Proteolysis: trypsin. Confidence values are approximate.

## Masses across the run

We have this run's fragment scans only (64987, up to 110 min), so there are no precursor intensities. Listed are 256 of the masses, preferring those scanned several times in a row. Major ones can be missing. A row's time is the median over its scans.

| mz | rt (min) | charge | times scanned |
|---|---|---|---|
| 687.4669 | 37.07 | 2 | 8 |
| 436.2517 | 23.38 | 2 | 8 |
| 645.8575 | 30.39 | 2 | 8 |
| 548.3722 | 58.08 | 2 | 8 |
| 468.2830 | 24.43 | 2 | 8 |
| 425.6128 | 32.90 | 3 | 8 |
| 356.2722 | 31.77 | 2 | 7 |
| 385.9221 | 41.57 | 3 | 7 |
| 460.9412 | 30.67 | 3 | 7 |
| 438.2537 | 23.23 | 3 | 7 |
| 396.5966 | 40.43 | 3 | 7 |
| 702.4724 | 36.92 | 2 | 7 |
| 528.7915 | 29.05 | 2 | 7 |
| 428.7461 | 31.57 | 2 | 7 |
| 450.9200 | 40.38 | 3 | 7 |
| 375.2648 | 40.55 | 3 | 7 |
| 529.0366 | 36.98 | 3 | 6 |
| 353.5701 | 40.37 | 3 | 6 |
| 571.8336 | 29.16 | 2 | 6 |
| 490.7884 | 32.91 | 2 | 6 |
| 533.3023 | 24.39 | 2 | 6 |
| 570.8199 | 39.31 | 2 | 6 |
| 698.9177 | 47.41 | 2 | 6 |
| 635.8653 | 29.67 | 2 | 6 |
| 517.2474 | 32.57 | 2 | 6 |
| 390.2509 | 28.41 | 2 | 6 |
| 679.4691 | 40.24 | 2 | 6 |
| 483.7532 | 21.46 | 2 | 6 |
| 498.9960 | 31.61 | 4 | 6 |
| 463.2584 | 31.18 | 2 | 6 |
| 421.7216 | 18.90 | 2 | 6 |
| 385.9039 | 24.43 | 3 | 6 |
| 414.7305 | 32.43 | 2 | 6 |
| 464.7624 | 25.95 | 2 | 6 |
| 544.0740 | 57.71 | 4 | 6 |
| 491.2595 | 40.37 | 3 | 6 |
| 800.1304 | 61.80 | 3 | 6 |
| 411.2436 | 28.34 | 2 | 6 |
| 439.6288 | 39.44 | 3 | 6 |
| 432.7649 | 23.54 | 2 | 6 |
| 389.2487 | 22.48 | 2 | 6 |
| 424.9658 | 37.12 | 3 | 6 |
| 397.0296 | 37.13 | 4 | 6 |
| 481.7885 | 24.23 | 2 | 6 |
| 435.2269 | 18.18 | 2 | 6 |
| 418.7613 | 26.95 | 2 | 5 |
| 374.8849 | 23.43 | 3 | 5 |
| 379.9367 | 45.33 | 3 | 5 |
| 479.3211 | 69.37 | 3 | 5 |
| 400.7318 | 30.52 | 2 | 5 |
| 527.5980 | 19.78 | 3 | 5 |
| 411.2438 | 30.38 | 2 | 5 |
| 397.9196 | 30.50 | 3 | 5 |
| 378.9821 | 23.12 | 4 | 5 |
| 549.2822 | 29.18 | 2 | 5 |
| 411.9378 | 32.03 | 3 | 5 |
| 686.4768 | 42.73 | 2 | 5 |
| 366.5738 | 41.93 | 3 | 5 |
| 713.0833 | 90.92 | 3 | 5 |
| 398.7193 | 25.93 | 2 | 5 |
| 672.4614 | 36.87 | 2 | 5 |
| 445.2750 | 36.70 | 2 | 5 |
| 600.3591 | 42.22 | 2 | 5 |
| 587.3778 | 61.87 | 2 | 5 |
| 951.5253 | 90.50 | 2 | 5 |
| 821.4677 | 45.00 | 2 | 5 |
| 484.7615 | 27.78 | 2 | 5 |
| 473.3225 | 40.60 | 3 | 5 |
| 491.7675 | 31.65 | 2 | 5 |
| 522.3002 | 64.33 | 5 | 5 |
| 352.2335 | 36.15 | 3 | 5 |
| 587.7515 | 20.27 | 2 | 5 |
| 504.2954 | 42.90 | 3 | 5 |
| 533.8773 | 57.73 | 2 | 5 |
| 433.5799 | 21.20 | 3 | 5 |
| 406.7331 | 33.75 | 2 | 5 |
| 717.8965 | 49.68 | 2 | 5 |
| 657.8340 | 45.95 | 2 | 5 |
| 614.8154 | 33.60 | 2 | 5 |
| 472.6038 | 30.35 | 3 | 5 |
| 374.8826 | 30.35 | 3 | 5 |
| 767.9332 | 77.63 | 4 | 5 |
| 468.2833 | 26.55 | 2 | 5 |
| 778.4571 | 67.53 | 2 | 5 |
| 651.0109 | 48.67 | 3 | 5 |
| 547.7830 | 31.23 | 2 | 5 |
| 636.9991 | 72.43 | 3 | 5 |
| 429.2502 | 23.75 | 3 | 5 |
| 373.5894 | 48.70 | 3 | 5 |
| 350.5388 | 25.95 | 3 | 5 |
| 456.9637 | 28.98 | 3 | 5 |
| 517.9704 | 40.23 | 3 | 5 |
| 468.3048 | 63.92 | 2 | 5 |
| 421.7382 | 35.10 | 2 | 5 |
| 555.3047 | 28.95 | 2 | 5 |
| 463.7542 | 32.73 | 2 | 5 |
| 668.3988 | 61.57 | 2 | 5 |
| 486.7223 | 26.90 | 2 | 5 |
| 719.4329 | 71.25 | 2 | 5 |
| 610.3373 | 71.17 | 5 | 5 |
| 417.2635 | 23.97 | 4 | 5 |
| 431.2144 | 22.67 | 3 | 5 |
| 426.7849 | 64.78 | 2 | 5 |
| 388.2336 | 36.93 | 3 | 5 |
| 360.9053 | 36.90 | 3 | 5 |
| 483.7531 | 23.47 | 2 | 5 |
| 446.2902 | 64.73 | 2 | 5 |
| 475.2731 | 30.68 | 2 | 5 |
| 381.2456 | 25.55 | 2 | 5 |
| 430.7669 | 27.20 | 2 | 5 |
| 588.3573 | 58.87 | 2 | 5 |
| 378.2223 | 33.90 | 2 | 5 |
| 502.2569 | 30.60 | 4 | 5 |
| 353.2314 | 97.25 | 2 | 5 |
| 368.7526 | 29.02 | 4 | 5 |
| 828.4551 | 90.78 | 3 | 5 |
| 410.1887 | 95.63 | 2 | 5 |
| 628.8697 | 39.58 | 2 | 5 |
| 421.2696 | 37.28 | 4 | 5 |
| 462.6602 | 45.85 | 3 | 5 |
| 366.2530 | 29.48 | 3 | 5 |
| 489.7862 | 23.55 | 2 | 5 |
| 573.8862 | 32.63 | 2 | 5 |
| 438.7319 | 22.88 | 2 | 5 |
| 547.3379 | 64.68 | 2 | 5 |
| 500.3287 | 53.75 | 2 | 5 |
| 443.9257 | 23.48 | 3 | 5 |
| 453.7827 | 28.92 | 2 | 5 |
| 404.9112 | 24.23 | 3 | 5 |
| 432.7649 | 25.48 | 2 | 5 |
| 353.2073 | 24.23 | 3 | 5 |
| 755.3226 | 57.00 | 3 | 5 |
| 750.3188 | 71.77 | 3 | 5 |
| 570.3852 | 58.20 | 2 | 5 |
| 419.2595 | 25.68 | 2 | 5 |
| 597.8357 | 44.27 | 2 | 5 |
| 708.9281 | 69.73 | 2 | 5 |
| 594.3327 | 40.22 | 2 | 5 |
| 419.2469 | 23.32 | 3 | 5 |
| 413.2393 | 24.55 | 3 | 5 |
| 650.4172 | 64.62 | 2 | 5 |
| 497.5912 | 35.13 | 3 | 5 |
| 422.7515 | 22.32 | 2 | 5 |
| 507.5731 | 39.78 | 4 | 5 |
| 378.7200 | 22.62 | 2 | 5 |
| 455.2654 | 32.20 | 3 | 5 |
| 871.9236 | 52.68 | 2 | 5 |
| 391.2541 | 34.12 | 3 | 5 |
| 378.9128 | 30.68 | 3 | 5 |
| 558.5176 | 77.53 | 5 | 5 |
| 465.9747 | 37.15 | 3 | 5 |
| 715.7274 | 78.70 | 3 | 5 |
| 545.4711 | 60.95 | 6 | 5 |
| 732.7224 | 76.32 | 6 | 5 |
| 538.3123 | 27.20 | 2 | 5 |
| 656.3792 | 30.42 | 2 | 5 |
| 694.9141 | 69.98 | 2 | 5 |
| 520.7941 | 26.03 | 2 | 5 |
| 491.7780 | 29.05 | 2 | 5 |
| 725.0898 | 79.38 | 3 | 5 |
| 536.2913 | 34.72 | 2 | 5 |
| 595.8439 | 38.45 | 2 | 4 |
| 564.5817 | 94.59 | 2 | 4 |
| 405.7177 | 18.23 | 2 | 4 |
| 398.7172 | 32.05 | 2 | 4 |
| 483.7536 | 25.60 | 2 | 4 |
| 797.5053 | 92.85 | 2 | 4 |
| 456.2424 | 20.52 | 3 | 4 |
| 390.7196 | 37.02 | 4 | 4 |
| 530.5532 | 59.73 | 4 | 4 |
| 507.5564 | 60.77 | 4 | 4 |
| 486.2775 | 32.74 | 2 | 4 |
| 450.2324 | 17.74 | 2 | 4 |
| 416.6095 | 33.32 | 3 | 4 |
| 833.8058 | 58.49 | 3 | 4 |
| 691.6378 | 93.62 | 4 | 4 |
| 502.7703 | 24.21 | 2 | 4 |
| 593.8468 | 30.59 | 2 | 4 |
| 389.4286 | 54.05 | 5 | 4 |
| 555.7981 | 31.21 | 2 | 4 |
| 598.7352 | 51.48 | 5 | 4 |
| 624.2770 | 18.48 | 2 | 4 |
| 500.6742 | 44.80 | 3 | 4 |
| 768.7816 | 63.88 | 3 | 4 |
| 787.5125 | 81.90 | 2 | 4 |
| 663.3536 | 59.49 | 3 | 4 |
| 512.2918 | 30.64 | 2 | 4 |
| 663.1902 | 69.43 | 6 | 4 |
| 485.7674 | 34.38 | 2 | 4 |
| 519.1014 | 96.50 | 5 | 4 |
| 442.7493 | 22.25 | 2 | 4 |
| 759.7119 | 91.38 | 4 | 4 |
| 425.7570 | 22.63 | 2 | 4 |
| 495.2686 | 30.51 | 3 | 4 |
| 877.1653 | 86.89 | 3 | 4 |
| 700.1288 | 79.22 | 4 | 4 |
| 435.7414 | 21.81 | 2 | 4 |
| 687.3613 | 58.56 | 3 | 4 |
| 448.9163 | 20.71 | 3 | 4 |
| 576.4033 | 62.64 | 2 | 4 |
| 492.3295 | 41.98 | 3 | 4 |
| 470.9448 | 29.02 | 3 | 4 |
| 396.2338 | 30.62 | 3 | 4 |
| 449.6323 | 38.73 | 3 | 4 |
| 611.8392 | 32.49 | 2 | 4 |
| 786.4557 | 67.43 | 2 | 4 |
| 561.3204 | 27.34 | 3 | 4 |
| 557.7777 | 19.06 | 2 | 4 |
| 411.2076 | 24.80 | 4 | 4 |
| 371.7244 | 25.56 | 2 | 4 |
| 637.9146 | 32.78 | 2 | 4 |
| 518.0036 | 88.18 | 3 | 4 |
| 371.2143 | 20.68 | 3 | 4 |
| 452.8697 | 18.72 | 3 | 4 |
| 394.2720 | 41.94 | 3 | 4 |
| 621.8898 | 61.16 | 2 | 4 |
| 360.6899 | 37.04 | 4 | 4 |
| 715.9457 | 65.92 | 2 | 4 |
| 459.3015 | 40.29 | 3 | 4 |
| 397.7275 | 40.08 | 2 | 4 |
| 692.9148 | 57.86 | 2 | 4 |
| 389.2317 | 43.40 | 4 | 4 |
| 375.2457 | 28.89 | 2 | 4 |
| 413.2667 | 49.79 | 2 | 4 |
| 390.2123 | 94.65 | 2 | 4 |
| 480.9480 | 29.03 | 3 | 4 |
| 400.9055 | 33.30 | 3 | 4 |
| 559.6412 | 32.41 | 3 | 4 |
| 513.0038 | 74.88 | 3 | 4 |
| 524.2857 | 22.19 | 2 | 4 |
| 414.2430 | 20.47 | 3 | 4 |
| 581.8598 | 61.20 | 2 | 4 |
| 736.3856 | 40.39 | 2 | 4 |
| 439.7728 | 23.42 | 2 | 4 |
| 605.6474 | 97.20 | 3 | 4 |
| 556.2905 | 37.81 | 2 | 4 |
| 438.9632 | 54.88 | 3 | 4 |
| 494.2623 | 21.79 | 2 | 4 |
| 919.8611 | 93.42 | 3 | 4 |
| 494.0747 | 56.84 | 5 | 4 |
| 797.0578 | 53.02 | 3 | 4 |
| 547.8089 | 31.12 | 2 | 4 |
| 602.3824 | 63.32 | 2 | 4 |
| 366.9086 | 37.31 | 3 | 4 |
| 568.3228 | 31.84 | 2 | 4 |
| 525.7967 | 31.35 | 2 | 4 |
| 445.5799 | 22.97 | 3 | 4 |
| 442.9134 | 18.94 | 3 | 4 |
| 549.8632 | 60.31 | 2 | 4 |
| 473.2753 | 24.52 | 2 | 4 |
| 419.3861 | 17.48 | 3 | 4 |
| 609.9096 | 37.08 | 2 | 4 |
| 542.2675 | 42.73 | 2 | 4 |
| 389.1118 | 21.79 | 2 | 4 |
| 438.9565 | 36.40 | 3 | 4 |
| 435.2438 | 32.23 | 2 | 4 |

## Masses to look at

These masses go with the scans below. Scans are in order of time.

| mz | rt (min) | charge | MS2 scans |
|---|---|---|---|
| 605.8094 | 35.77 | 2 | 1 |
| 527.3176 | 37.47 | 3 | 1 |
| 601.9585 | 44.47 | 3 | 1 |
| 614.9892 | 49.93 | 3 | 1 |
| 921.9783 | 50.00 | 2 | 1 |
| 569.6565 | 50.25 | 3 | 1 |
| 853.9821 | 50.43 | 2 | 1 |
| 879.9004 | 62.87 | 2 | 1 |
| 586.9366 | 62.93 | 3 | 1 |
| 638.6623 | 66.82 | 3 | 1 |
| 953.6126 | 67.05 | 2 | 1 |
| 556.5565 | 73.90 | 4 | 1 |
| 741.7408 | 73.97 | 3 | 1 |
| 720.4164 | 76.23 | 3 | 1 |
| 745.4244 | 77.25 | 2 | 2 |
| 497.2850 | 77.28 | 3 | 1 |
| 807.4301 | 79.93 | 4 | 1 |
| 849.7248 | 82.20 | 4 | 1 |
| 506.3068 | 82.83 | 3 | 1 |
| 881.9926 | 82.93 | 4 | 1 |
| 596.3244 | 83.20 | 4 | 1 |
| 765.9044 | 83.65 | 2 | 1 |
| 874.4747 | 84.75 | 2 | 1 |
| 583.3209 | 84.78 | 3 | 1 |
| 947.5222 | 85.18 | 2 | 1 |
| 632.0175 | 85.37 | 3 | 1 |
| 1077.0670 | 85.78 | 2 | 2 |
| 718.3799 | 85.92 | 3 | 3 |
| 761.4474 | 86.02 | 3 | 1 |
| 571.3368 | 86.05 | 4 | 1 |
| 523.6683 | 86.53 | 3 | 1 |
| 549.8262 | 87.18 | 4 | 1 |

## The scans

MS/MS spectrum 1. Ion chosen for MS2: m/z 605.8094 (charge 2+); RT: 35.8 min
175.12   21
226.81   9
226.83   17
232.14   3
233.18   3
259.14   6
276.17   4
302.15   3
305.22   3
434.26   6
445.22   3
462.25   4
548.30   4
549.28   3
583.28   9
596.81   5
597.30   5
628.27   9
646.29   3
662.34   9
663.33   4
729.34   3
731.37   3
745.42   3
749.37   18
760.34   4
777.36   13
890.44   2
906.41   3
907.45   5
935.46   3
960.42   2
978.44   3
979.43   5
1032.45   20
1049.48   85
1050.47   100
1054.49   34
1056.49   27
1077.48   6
Candidates, best first:
#1 (+304.21)-ENNSWTR (99%)
Peak identities:
y1	175.12
b4	749.37
y6	777.36
b3	662.34
b1	434.26
y2-NH3	259.14
p-NH3++	597.30
p-H2O++	596.81
y6-NH3	760.34
y3	462.25
y2	276.17
y5	663.33
b2	548.30
b4-H2O	731.37
y5-NH3	646.29
y3-NH3	445.22
whole tag	305.22
y4	549.28
b5	935.46

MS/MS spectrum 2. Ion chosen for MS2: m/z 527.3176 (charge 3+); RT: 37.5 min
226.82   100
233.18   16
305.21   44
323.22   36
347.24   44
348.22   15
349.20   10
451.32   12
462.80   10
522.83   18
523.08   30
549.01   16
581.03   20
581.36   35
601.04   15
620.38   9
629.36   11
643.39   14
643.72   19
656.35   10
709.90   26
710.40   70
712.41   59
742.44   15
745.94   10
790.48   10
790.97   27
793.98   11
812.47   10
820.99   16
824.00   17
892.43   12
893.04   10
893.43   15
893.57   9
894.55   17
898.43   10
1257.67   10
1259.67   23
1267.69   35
Candidates, best first: none found

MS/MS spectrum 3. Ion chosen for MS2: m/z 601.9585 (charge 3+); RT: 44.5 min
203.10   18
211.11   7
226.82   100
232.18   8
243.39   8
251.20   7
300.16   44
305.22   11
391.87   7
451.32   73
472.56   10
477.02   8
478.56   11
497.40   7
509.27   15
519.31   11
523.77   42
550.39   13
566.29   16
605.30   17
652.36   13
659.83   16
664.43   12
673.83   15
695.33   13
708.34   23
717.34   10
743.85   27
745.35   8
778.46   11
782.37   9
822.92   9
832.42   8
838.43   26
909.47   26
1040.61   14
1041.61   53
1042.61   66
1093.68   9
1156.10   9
Candidates, best first:
#1 (+304.21)-FAEADAHYHSAPPS (99%)
Peak identities:
y3	300.16
b7++	523.77
b11-H2O++	743.85
b5	838.43
b6	909.47
b10-H2O++	708.34
y2	203.10
b8++	605.30
b9++	673.83
b3	652.36
whole tag	305.22
b10++	717.34

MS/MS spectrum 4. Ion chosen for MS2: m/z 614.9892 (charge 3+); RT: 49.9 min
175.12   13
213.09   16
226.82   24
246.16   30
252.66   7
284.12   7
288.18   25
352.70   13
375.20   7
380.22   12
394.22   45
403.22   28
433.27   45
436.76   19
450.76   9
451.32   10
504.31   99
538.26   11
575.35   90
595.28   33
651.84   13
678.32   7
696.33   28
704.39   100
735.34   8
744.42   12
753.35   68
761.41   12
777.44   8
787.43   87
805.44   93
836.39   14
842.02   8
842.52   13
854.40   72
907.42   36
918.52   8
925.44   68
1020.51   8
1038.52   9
Candidates, best first:
#1 (+304.21)-QAAETLATGTGYEAR (99%)
Peak identities:
b4	704.39
b2	504.31
b5	805.44
b3	575.35
b5-H2O	787.43
y8	854.40
y9	925.44
y7	753.35
b1	433.27
y9-H2O	907.42
y5	595.28
y2	246.16
y6	696.33
y8-H2O	836.39
y1	175.12
y4	538.26
y10	1038.52
a5	777.44
b6	918.52
y7-H2O	735.34
y10-H2O	1020.51
y6-H2O	678.32
y3	375.20

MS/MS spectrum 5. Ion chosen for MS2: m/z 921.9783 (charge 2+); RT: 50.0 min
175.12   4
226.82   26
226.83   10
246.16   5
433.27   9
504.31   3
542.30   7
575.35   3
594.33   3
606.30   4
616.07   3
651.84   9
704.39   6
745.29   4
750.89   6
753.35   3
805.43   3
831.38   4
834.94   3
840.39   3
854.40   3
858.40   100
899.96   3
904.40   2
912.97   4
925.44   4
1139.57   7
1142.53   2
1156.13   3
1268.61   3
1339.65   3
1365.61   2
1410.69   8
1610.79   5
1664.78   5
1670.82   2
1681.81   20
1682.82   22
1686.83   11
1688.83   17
Same neutral mass as scan 4, in a different charge state and at about the same time. Shared peaks include scan 4's b3, b4, b5, y1, y2, y7, y8 and y9.
Candidates, best first:
#1 (+304.21)-QAAETLATGTGYEAR (99%)
Peak identities:
b1	433.27
y14	1410.69
y11	1139.57
b4	704.39
y2	246.16
y1	175.12
y9	925.44
p-H2O++	912.97
b5	805.43
y12	1268.61
y13	1339.65
b2	504.31
y8	854.40
b3	575.35
y7	753.35

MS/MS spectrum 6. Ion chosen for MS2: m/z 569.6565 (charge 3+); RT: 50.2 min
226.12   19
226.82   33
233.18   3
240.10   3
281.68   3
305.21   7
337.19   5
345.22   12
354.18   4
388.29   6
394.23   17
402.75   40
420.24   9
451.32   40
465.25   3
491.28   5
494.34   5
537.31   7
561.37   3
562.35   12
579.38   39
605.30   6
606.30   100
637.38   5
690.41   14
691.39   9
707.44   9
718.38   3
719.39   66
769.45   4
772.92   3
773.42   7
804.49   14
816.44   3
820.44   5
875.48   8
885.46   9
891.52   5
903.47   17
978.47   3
Candidates, best first:
#1 (+304.21)-DADLPSPQQK(+304.21) (99%)
Peak identities:
b3	606.30
b4	719.39
y1	451.32
y4++	402.75
y2	579.38
internal PQ	226.12
b6	903.47
y4-NH3++	394.23
y3-NH3	690.41
y4	804.49
y2-NH3	562.35
b6-H2O	885.46
b1	420.24
a4	691.39
y3	707.44
a6	875.48
whole tag	305.21
y5	891.52
b2	491.28
internal PQQ	354.18
y2-NH3++	281.68
y2-H2O	561.37
b5	816.44

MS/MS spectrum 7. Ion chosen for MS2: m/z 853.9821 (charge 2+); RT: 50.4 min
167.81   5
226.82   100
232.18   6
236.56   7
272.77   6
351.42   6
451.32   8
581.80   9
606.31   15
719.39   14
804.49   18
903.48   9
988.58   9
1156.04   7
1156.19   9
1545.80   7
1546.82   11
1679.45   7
The same neutral mass as scan 6, in a different charge state and at about the same time. The peaks in common include that scan's b3, b4, b6, y1 and y4.
Candidates, best first:
#1 (+304.21)-DADLPSPQQK(+304.21) (90%)
Peak identities:
y4	804.49
b3	606.31
b4	719.39
b6	903.48
y6	988.58
y1	451.32

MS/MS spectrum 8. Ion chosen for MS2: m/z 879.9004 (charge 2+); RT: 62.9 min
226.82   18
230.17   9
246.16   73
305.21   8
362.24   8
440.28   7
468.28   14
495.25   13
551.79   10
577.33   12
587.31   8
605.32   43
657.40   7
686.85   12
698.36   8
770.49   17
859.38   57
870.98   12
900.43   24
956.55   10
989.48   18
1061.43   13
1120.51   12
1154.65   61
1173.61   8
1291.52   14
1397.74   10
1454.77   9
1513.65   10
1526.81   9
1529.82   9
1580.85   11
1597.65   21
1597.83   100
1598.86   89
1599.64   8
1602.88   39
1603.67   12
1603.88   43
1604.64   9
Candidates, best first:
#1 (+304.21)-YTESDYGMFDAR (90%)
Peak identities:
y2	246.16
y7	859.38
b5	900.43
y11	1291.52
b1	468.28
y9	1061.43
b7	1120.51
b10	1513.65
b3	698.36
whole tag	305.21
a1	440.28
Likely also present: (+304.21)-GGGEPTGELAQALVR/2 at m/z 879.99, with b4 605.32, y6 657.40, y7 770.49, y9 956.55, b8 989.48, y11 1154.65, b10 1173.61, y14 1397.74

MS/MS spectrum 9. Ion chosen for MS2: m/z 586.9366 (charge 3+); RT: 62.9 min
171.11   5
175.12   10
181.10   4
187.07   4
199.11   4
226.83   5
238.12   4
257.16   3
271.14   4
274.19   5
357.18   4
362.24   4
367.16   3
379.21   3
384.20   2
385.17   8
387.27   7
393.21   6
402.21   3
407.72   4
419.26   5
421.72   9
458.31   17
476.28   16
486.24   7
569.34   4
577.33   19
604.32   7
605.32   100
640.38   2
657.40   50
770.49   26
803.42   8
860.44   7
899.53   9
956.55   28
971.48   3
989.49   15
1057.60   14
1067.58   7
Candidates, best first:
#1 (+304.21)-YTESDYGMFDAR (60%)
Peak identities:
y1	175.12
y3++	181.10
Likely also present: (+304.21)-GGGEPTGELAQALVR/3 at m/z 586.99, with y2 274.19, y3 387.27, b2 419.26, y4 458.31, b3 476.28, b4 605.32, y6 657.40, y7 770.49, b6 803.42, b7 860.44, y8 899.53, y9 956.55, b8 989.49, y10 1057.60

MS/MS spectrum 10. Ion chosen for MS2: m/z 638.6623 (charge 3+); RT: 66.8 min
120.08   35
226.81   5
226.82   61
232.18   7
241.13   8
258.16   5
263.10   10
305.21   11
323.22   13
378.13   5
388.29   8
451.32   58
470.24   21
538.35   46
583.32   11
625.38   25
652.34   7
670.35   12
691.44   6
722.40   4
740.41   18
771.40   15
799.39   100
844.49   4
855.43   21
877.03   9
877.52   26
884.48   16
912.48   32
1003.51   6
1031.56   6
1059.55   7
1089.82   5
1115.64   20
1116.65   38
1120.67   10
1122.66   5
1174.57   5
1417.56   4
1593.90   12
Candidates, best first:
#1 TRPDLSEIFDDSSK(+304.21) (99%)
Peak identities:
b7	799.39
y1	451.32
y2	538.35
imm(F)	120.08
b8	912.48
y3	625.38
b4	470.24
y5	855.43
y4	740.41
a8	884.48
a7	771.40
b6	670.35
whole tag	305.21
b5	583.32
internal FD	263.10
b2-NH3	241.13
b6-H2O	652.34
b9	1059.55
b10	1174.57
internal FDD	378.13
b2	258.16
y4-H2O	722.40

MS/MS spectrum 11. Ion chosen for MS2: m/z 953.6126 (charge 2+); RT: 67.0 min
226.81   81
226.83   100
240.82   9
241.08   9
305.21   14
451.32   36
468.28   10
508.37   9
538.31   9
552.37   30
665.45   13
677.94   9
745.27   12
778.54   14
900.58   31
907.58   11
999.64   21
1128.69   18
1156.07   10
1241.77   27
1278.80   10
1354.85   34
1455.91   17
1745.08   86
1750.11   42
Candidates, best first:
#1 (+304.21)-YK(+304.21)VELITK(+304.21) (99%)
Peak identities:
y1	451.32
b6	1354.85
b2	900.58
y2	552.37
b5	1241.77
b3	999.64
b4	1128.69
b7	1455.91
y4	778.54
whole tag	305.21
y3	665.45
y5	907.58
b1	468.28
b6++	677.94

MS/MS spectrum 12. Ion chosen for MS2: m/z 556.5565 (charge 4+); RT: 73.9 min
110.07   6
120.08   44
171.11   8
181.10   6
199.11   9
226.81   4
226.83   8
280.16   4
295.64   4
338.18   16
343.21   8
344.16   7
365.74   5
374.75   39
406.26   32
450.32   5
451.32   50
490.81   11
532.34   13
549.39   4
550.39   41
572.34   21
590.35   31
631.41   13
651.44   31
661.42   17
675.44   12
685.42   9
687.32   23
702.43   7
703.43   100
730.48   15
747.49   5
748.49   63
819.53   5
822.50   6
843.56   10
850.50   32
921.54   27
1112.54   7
Candidates, best first:
#1 (+304.21)-LNVVLHMPQSIPHDYR (99%)
Peak identities:
y5	687.32
y2	338.18
b4	730.48
b2	532.34
b3	631.41
b6++	490.81
b5	843.56
y9	1112.54
y5++	344.16
imm(H)	110.07
y4++	295.64

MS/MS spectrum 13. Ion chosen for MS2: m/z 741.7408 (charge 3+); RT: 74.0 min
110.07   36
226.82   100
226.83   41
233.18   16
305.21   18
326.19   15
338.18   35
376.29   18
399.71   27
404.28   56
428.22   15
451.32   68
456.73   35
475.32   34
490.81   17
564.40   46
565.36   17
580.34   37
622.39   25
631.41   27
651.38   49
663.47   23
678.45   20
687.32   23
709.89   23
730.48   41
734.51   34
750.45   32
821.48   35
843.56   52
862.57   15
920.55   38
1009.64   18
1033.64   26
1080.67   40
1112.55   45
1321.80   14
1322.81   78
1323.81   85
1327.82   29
The same neutral mass as scan 12, at another charge and at about the same time. The peaks in common include that scan's b3, b4, b5, b6++, y2, y5 and y9.
Candidates, best first:
#1 (+304.21)-LNVVLHMPQSIPHDYR (90%)
Peak identities:
b5	843.56
y9	1112.55
b4	730.48
imm(H)	110.07
y2	338.18
b3	631.41
y5	687.32
whole tag	305.21
b6++	490.81
Likely also present: (+304.21)-VAFQAVIK(+304.21)/2 at m/z 742.48, with y1 451.32, b2 475.32, y2 564.40, b3 622.39, y3 663.47, y4 734.51, b4 750.45, b5 821.48, y5 862.57, b6 920.55, y6 1009.64, b7 1033.64, y7 1080.67

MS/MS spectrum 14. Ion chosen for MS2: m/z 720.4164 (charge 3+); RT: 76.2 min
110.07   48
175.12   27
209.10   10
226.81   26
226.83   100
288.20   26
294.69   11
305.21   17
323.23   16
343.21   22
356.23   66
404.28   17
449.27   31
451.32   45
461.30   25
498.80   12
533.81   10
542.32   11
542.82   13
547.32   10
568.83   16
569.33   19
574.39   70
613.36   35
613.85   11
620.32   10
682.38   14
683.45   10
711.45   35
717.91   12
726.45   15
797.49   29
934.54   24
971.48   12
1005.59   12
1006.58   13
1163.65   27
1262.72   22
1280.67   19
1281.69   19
Candidates, best first:
#1 (+304.21)-GVIHWVSAAHALPVEIR (98%)
Peak identities:
b3	574.39
b4++	356.23
imm(H)	110.07
y5	613.36
b4	711.45
b5++	449.27
y7	797.49
y11	1163.65
y1	175.12
y2	288.20
b2	461.30
y8	934.54
y12	1262.72
b8-H2O++ M+1	569.33
whole tag	305.21
b8-H2O++	568.83
y6	726.45
y9 M+1	1006.58
b7++ M+1	542.82
b6++	498.80
y9	1005.59
b7++	542.32
a4	683.45
internal AH	209.10

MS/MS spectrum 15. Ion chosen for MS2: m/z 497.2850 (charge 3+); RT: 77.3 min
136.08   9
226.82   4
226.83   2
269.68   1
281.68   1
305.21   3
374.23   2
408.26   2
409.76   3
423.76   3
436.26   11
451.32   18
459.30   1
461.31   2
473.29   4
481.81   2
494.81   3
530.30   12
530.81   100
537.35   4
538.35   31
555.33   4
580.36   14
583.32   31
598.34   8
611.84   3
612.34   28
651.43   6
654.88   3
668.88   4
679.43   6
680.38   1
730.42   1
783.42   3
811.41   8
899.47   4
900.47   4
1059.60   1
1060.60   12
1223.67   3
Candidates, best first:
#1 (+304.21)-MFPMVEK(+304.21) (99%)
Peak identities:
b2	583.32
y1	451.32
y2	580.36
b1	436.26
b4	811.41
y3	679.43
a2	555.33
a4	783.42
whole tag	305.21
a1	408.26
b3	680.38
y2-H2O++	281.68

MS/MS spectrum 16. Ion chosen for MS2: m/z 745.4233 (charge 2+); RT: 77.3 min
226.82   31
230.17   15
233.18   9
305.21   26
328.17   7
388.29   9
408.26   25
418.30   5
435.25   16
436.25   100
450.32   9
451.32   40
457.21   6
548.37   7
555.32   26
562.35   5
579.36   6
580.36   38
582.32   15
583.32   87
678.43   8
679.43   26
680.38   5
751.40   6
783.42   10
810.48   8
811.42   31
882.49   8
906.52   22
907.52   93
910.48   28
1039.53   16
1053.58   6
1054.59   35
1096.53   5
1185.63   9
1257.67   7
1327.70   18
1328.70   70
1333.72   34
The same neutral mass as scan 15, at another charge and at about the same time. Shared peaks include that scan's b1, b2, b3, b4, y1, y2 and y3.
Candidates, best first:
#1 (+304.21)-MFPMVEK(+304.21) (99%)
Peak identities:
b1	436.25
y5	907.52
b2	583.32
y1	451.32
y2	580.36
y6	1054.59
b4	811.42
b5	910.48
a2	555.32
whole tag	305.21
y3	679.43
a1	408.26
b6	1039.53
a4	783.42
a5	882.49
y4	810.48
internal PMV	328.17
internal PMVE	457.21
y2-H2O	562.35
b3	680.38

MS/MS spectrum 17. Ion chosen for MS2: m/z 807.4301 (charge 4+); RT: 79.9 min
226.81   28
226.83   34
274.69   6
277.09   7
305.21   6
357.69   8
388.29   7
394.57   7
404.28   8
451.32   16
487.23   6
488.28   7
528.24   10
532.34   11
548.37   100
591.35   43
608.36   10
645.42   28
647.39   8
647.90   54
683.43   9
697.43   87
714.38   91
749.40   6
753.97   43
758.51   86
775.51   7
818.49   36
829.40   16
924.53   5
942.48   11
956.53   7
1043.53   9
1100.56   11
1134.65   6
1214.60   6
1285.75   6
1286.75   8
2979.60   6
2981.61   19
Candidates, best first:
#1 (+304.21)-TDLDK(+304.21)LVIEM(+15.99)ETNGTIDPEEAIR (99%)
Peak identities:
y6	714.38
b7++	697.43
b6++	647.90
b8++	753.97
b5++	591.35
b9++	818.49
y7	829.40
y8	942.48
y10	1100.56
y9	1043.53
y6++	357.69
y4	488.28
internal EM(+15.99)	277.09
b11++	956.53
whole tag	305.21
b4	749.40
y11	1214.60

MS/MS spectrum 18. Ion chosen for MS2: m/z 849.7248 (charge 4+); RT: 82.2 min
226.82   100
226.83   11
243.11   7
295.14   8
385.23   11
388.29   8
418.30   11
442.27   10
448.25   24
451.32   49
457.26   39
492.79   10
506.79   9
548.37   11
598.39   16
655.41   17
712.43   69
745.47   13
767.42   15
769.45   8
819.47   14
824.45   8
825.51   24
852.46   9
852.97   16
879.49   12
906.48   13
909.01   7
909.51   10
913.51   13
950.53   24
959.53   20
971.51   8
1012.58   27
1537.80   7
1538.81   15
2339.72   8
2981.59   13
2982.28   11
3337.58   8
Candidates, best first:
#1 (+304.21)-HLVDSGVPVMGHLGLTPQSVNQLGGFK(+304.21) (99%)
Peak identities:
y4	712.43
y1	451.32
b6++	457.26
b7	1012.58
b6-H2O++	448.25
b16-H2O++	950.53
y5	825.51
b16++	959.53
y3	655.41
y2	598.39
b14++ M+1	852.97
b12++	767.42
b6	913.51
b4++	385.23
b15++ M+1	909.51
b1	442.27
b7++	506.79
b14++	852.46
b4	769.45
b15++	909.01
internal NQ	243.11

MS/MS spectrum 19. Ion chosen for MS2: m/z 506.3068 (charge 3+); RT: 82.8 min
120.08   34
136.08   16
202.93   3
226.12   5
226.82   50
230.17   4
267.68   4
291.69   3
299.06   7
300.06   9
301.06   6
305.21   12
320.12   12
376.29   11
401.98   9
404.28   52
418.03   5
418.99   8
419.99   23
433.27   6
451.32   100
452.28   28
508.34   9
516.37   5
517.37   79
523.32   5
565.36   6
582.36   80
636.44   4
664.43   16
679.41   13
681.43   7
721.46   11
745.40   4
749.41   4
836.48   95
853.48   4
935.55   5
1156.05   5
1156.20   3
Candidates, best first:
#1 (+304.21)-VLFGDVMK(+304.21) (99%)
Peak identities:
y1	451.32
b5	836.48
y2	582.36
b2	517.37
b1	404.28
imm(F)	120.08
b3	664.43
whole tag	305.21
internal FGD	320.12
b4	721.46
a1	376.29
y3	681.43
b6	935.55
a3	636.44
y5	853.48
y2++	291.69

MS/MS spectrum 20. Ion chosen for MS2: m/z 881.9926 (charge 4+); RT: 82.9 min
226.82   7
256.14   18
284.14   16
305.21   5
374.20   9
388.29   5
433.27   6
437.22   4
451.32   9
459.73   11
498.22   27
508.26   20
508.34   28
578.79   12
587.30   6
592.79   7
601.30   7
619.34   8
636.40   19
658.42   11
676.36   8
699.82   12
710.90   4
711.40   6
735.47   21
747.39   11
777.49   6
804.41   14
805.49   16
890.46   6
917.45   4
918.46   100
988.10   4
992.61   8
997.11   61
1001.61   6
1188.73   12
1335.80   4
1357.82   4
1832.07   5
Candidates, best first:
#1 (+304.21)-QADGAGNPWMTVPQK(+304.21)FPVGTVVQGK(+304.21) (99%)
Peak identities:
b7	918.46
y13++	997.11
y2	508.34
y4	735.47
y3	636.40
internal PW-CO	256.14
internal PW	284.14
internal PQK(+304.21)F	805.49
b6	804.41
y9	1188.73
b5	747.39
internal PQK(+304.21)	658.42
y1	451.32
b3	619.34
y7	992.61
b4	676.36
internal PQK(+304.21)FPV	1001.61
a7	890.46
b1	433.27
whole tag	305.21
y10	1335.80
y13-H2O++	988.10

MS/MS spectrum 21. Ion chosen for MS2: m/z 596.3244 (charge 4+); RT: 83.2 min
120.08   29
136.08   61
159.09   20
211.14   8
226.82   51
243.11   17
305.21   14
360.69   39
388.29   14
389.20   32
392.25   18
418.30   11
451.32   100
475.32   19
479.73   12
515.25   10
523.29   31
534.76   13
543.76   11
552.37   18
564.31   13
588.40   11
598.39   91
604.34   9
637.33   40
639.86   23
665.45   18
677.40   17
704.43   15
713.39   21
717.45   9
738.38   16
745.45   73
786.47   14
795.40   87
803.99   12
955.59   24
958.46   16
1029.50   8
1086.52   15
Candidates, best first:
#1 (+304.21)-SMNTGYAGVQNPLFFK(+304.21) (99%)
Peak identities:
y1	451.32
y2	598.39
b5	795.40
y3	745.45
imm(Y)	136.08
b3	637.33
b2	523.29
imm(F)	120.08
y5	955.59
b1	392.25
y9++	677.40
internal QN	243.11
b4	738.38
b6	958.46
b8	1086.52
whole tag	305.21
b7	1029.50
internal PL	211.14

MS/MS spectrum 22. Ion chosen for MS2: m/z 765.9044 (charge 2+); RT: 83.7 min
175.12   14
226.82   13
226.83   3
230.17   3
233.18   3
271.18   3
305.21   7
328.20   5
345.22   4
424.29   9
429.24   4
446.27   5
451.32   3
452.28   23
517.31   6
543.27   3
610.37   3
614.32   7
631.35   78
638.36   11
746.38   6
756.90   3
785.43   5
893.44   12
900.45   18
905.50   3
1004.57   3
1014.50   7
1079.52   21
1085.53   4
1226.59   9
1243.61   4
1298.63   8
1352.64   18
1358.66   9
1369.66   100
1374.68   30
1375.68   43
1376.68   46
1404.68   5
Candidates, best first:
#1 (+304.21)-FWFDNATGLR (99%)
Peak identities:
y6	631.35
b1	452.28
y9	1079.52
b4	900.45
y1	175.12
y8	893.44
b2	638.36
a1	424.29
whole tag	305.21
y6-NH3	614.32
b5	1014.50
y5	517.31
y7	746.38
b3	785.43
y3-NH3	328.20
y4	446.27
y4-NH3	429.24
b8	1243.61
y3	345.22
b6	1085.53
p-H2O++	756.90
a2	610.37
y2-NH3	271.18

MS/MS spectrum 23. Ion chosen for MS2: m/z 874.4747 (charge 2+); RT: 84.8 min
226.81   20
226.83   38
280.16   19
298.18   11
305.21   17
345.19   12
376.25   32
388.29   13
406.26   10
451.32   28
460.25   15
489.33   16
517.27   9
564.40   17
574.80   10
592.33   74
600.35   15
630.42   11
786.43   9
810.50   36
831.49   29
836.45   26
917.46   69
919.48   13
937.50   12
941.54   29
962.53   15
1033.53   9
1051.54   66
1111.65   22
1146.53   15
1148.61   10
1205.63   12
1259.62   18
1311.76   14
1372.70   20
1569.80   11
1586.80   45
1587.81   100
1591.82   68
Candidates, best first:
#1 (+304.21)-ALLNDMWGPGLTR (99%)
Peak identities:
y8	917.46
b1	376.25
b5	831.49
y12	1372.70
y11	1259.62
whole tag	305.21
b2	489.33
y10	1146.53
b6	962.53
y6	600.35
b8	1205.63
b7	1148.61
y7	786.43

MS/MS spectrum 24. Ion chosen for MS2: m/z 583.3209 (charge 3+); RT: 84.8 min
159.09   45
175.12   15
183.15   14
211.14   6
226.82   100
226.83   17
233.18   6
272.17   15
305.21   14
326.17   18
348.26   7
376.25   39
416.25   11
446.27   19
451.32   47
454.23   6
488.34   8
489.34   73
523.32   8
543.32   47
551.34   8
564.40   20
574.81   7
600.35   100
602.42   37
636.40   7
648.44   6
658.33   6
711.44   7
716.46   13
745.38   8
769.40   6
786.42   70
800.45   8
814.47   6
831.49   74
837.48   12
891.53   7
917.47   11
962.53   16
Same neutral mass as scan 23, at another charge and at about the same time. The peaks in common include that scan's b1, b2, b5, b6, y6, y7 and y8.
Candidates, best first:
#1 (+304.21)-ALLNDMWGPGLTR (99%)
Peak identities:
y6	600.35
b5	831.49
b2	489.34
y7	786.42
y5	543.32
imm(W)	159.09
b1	376.25
b3	602.42
y4	446.27
b6	962.53
y1	175.12
y5++	272.17
whole tag	305.21
b4	716.46
y8	917.47
a1	348.26
y7-NH3	769.40

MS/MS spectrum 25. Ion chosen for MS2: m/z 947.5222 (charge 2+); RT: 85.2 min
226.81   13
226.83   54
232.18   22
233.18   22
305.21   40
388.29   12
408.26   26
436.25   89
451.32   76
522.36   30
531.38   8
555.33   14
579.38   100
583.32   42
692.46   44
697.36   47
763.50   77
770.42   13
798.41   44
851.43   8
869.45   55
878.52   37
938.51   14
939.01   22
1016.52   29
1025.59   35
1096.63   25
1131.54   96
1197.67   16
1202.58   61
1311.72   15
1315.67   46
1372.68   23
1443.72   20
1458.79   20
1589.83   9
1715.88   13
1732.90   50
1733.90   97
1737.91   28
Candidates, best first:
#1 (+304.21)-MFNTAFDALGAK(+304.21) (99%)
Peak identities:
y3	579.38
b7	1131.54
b1	436.25
y5	763.50
y1	451.32
b8	1202.58
b5	869.45
b3	697.36
b9	1315.67
b4	798.41
y4	692.46
b2	583.32
whole tag	305.21
y6	878.52
y7	1025.59
y2	522.36
b6	1016.52
a1	408.26
y8	1096.63
b10	1372.68
p-NH3++	939.01
b11	1443.72
y11	1458.79
y9	1197.67
y10	1311.72
a2	555.33
p-H2O++	938.51
a4	770.42
b5-H2O	851.43

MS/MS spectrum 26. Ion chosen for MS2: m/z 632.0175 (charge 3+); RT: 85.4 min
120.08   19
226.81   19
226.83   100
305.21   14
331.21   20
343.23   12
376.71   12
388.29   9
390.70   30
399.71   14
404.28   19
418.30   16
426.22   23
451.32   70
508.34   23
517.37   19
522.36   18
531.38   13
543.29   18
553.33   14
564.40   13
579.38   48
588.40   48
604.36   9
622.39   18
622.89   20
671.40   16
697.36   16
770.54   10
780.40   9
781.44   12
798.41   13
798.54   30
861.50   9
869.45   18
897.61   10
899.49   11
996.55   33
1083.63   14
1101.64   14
The same neutral mass as scan 25, in a different charge state and at about the same time. Recurring here: that scan's b3, b4, b5, y1, y2 and y3.
Candidates, best first:
#1 (+304.21)-MFNTAFDALGAK(+304.21) (99%)
Peak identities:
y1	451.32
y3	579.38
imm(F)	120.08
y2	522.36
b5	869.45
b3	697.36
whole tag	305.21
b4	798.41
y6-NH3	861.50
b4-H2O	780.40

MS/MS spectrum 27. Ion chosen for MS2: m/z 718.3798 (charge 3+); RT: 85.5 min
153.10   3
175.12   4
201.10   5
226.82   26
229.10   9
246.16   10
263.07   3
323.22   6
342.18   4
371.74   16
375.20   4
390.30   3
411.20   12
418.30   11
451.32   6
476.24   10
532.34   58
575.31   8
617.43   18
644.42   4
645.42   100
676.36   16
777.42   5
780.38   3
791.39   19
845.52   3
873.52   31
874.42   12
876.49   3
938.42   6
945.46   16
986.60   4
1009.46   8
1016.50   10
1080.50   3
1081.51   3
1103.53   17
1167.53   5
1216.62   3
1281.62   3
Candidates, best first:
#1 (+304.21)-LNIPMLSAAM(+15.99)DTVTEAR (99%)
Peak identities:
b3	645.42
b2	532.34
b5	873.52
y7	791.39
a3	617.43
y11-CH4SO	1103.53
y9-CH4SO	945.46
y6	676.36
y8-CH4SO	874.42
b1	418.30
y10-CH4SO	1016.50
y2	246.16
y4	476.24
internal PM	229.10
y5	575.31
y9	1009.46
y8	938.42
y11	1167.53
internal PM-CO	201.10
y1	175.12
y3	375.20
b6	986.60
internal IPM	342.18
y12-CH4SO	1216.62
a5	845.52
a1	390.30
y10 M+1	1081.51
internal M(+15.99)D	263.07
y10	1080.50

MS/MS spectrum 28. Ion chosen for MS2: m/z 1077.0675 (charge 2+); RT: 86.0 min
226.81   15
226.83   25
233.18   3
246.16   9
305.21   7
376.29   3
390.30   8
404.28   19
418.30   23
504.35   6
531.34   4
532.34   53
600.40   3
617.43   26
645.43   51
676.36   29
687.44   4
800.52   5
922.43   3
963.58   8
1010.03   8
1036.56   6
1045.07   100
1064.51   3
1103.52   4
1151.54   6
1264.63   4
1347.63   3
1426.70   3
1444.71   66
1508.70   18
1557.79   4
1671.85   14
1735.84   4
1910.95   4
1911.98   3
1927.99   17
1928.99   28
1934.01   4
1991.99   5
The same neutral mass as scan 27, in a different charge state. A modification may sit on another residue here, which would move the fragments between the two sites. Shared peaks include scan 27's b1, b2, b3, y2 and y6.
Candidates, best first:
#1 (+304.21)-LNIPM(+15.99)LSAAMDTVTEAR (99%)
Peak identities:
p-CH4SO++	1045.07
y14-CH4SO	1444.71
b2	532.34
b3	645.43
y6	676.36
a3	617.43
b1	418.30
y14	1508.70
y16-CH4SO	1671.85
y2	246.16
a1	390.30
whole tag	305.21
a2	504.35
y11	1151.54
y15-CH4SO	1557.79
y12	1264.63
y16	1735.84
y10	1064.51
y8	922.43

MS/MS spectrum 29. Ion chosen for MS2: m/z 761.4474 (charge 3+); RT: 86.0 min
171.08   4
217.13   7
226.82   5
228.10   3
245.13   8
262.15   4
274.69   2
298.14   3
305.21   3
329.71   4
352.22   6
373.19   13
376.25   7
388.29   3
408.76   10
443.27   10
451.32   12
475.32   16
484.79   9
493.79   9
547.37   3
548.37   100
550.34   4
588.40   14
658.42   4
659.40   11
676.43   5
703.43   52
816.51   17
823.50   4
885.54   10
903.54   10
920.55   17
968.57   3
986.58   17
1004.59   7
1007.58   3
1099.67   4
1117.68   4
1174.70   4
Candidates, best first:
#1 (+304.21)-AVIDLSTLGTSPFQPK(+304.21) (99%)
Peak identities:
y2	548.37
b4	703.43
b5	816.51
y5	920.55
b7-H2O	986.58
b2	475.32
b3	588.40
internal PFQ	373.19
y1	451.32
y3-NH3	659.40
b6	903.54
b6-H2O	885.54
internal PF	245.13
b7	1004.59
b1	376.25
internal PF-CO	217.13
y3	676.43
y4	823.50
b9	1174.70
y3-H2O	658.42
b8-H2O	1099.67
b8	1117.68
y6	1007.58
whole tag	305.21
y2++	274.69

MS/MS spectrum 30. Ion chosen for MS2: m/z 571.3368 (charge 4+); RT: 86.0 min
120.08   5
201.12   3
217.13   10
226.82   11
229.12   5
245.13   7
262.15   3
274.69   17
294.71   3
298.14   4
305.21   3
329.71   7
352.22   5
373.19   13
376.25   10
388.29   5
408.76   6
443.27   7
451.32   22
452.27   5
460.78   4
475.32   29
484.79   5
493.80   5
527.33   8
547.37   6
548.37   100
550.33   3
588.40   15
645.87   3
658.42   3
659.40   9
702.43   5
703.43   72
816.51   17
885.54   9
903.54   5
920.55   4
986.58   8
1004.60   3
Same neutral mass as scan 29, in a different charge state and at about the same time. Recurring here: scan 29's b4, b5, b6, b7, y1, y2, y2++ and y5.
Candidates, best first:
#1 (+304.21)-AVIDLSTLGTSPFQPK(+304.21) (99%)
Peak identities:
y2	548.37
b4	703.43
b2	475.32
y1	451.32
y2++	274.69
b5	816.51
b3	588.40
internal PFQ	373.19
b1	376.25
internal PF-CO	217.13
y3-NH3	659.40
b6-H2O	885.54
b7-H2O	986.58
internal PF	245.13
internal ID	229.12
imm(F)	120.08
y5-NH3++	452.27
b6	903.54
y5++	460.78
y5	920.55
y3-H2O	658.42
b7	1004.60
internal LS	201.12
whole tag	305.21

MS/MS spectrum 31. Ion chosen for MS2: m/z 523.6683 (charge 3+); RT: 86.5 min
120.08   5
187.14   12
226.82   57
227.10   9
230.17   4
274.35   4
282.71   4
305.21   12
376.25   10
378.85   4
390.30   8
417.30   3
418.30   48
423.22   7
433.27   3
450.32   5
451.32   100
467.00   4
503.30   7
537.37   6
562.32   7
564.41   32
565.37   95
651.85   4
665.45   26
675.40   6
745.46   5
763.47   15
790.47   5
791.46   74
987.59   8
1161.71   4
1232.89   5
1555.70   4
Candidates, best first:
#1 (+304.21)-LFPEITIK(+304.21) (99%)
Peak identities:
y1	451.32
b2	565.37
b4	791.46
b1	418.30
y2	564.41
y3	665.45
a4	763.47
whole tag	305.21
internal PE	227.10
a1	390.30
b6-H2O	987.59
a2	537.37
imm(F)	120.08
y2++	282.71

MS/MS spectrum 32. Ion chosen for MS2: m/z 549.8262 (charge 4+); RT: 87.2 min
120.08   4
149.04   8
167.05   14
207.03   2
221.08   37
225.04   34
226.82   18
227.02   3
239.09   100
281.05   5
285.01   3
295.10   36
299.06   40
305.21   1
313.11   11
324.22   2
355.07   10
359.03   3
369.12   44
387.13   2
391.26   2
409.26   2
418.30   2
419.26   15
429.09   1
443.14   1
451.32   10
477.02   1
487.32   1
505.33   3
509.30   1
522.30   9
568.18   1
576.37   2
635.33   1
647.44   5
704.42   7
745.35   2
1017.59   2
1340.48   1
Candidates, best first:
#1 (+304.21)-ISAQLAEFVANTPVK(+304.21) (90%)
Peak identities:
y1	451.32
b4	704.42
y3	647.44
imm(F)	120.08
b2	505.33
y3++	324.22
b7	1017.59
b3	576.37
b1	418.30
b2-H2O	487.32
whole tag	305.21

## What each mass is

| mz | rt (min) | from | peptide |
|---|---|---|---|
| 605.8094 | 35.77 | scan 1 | (+304.21)-ENNSWTR |
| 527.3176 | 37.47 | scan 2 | unassigned |
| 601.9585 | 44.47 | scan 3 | (+304.21)-FAEADAHYHSAPPS |
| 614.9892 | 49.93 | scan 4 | (+304.21)-QAAETLATGTGYEAR |
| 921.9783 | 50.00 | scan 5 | (+304.21)-QAAETLATGTGYEAR |
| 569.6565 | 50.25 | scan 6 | (+304.21)-DADLPSPQQK(+304.21) |
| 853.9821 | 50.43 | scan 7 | (+304.21)-DADLPSPQQK(+304.21) |
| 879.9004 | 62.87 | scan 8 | (+304.21)-YTESDYGMFDAR |
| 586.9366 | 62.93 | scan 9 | (+304.21)-YTESDYGMFDAR (uncertain) |
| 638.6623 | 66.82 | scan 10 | TRPDLSEIFDDSSK(+304.21) |
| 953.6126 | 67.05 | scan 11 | (+304.21)-YK(+304.21)VELITK(+304.21) |
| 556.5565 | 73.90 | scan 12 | (+304.21)-LNVVLHMPQSIPHDYR |
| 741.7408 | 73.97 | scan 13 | (+304.21)-LNVVLHMPQSIPHDYR |
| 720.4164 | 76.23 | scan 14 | (+304.21)-GVIHWVSAAHALPVEIR |
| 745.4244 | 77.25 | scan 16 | (+304.21)-MFPMVEK(+304.21) |
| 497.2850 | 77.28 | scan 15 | (+304.21)-MFPMVEK(+304.21) |
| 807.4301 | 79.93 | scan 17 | (+304.21)-TDLDK(+304.21)LVIEM(+15.99)ETNGTIDPEEAIR |
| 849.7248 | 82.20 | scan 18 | (+304.21)-HLVDSGVPVMGHLGLTPQSVNQLGGFK(+304.21) |
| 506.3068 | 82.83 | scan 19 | (+304.21)-VLFGDVMK(+304.21) |
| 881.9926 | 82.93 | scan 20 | (+304.21)-QADGAGNPWMTVPQK(+304.21)FPVGTVVQGK(+304.21) |
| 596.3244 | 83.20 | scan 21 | (+304.21)-SMNTGYAGVQNPLFFK(+304.21) |
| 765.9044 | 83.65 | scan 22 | (+304.21)-FWFDNATGLR |
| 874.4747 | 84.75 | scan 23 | (+304.21)-ALLNDMWGPGLTR |
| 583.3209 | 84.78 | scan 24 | (+304.21)-ALLNDMWGPGLTR |
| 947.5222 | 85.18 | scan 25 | (+304.21)-MFNTAFDALGAK(+304.21) |
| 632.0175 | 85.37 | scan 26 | (+304.21)-MFNTAFDALGAK(+304.21) |
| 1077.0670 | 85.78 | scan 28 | (+304.21)-LNIPM(+15.99)LSAAMDTVTEAR |
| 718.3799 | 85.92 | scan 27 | (+304.21)-LNIPMLSAAM(+15.99)DTVTEAR |
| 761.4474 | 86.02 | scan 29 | (+304.21)-AVIDLSTLGTSPFQPK(+304.21) |
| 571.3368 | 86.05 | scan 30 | (+304.21)-AVIDLSTLGTSPFQPK(+304.21) |
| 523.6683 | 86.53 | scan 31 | (+304.21)-LFPEITIK(+304.21) |
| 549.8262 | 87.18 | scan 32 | (+304.21)-ISAQLAEFVANTPVK(+304.21) |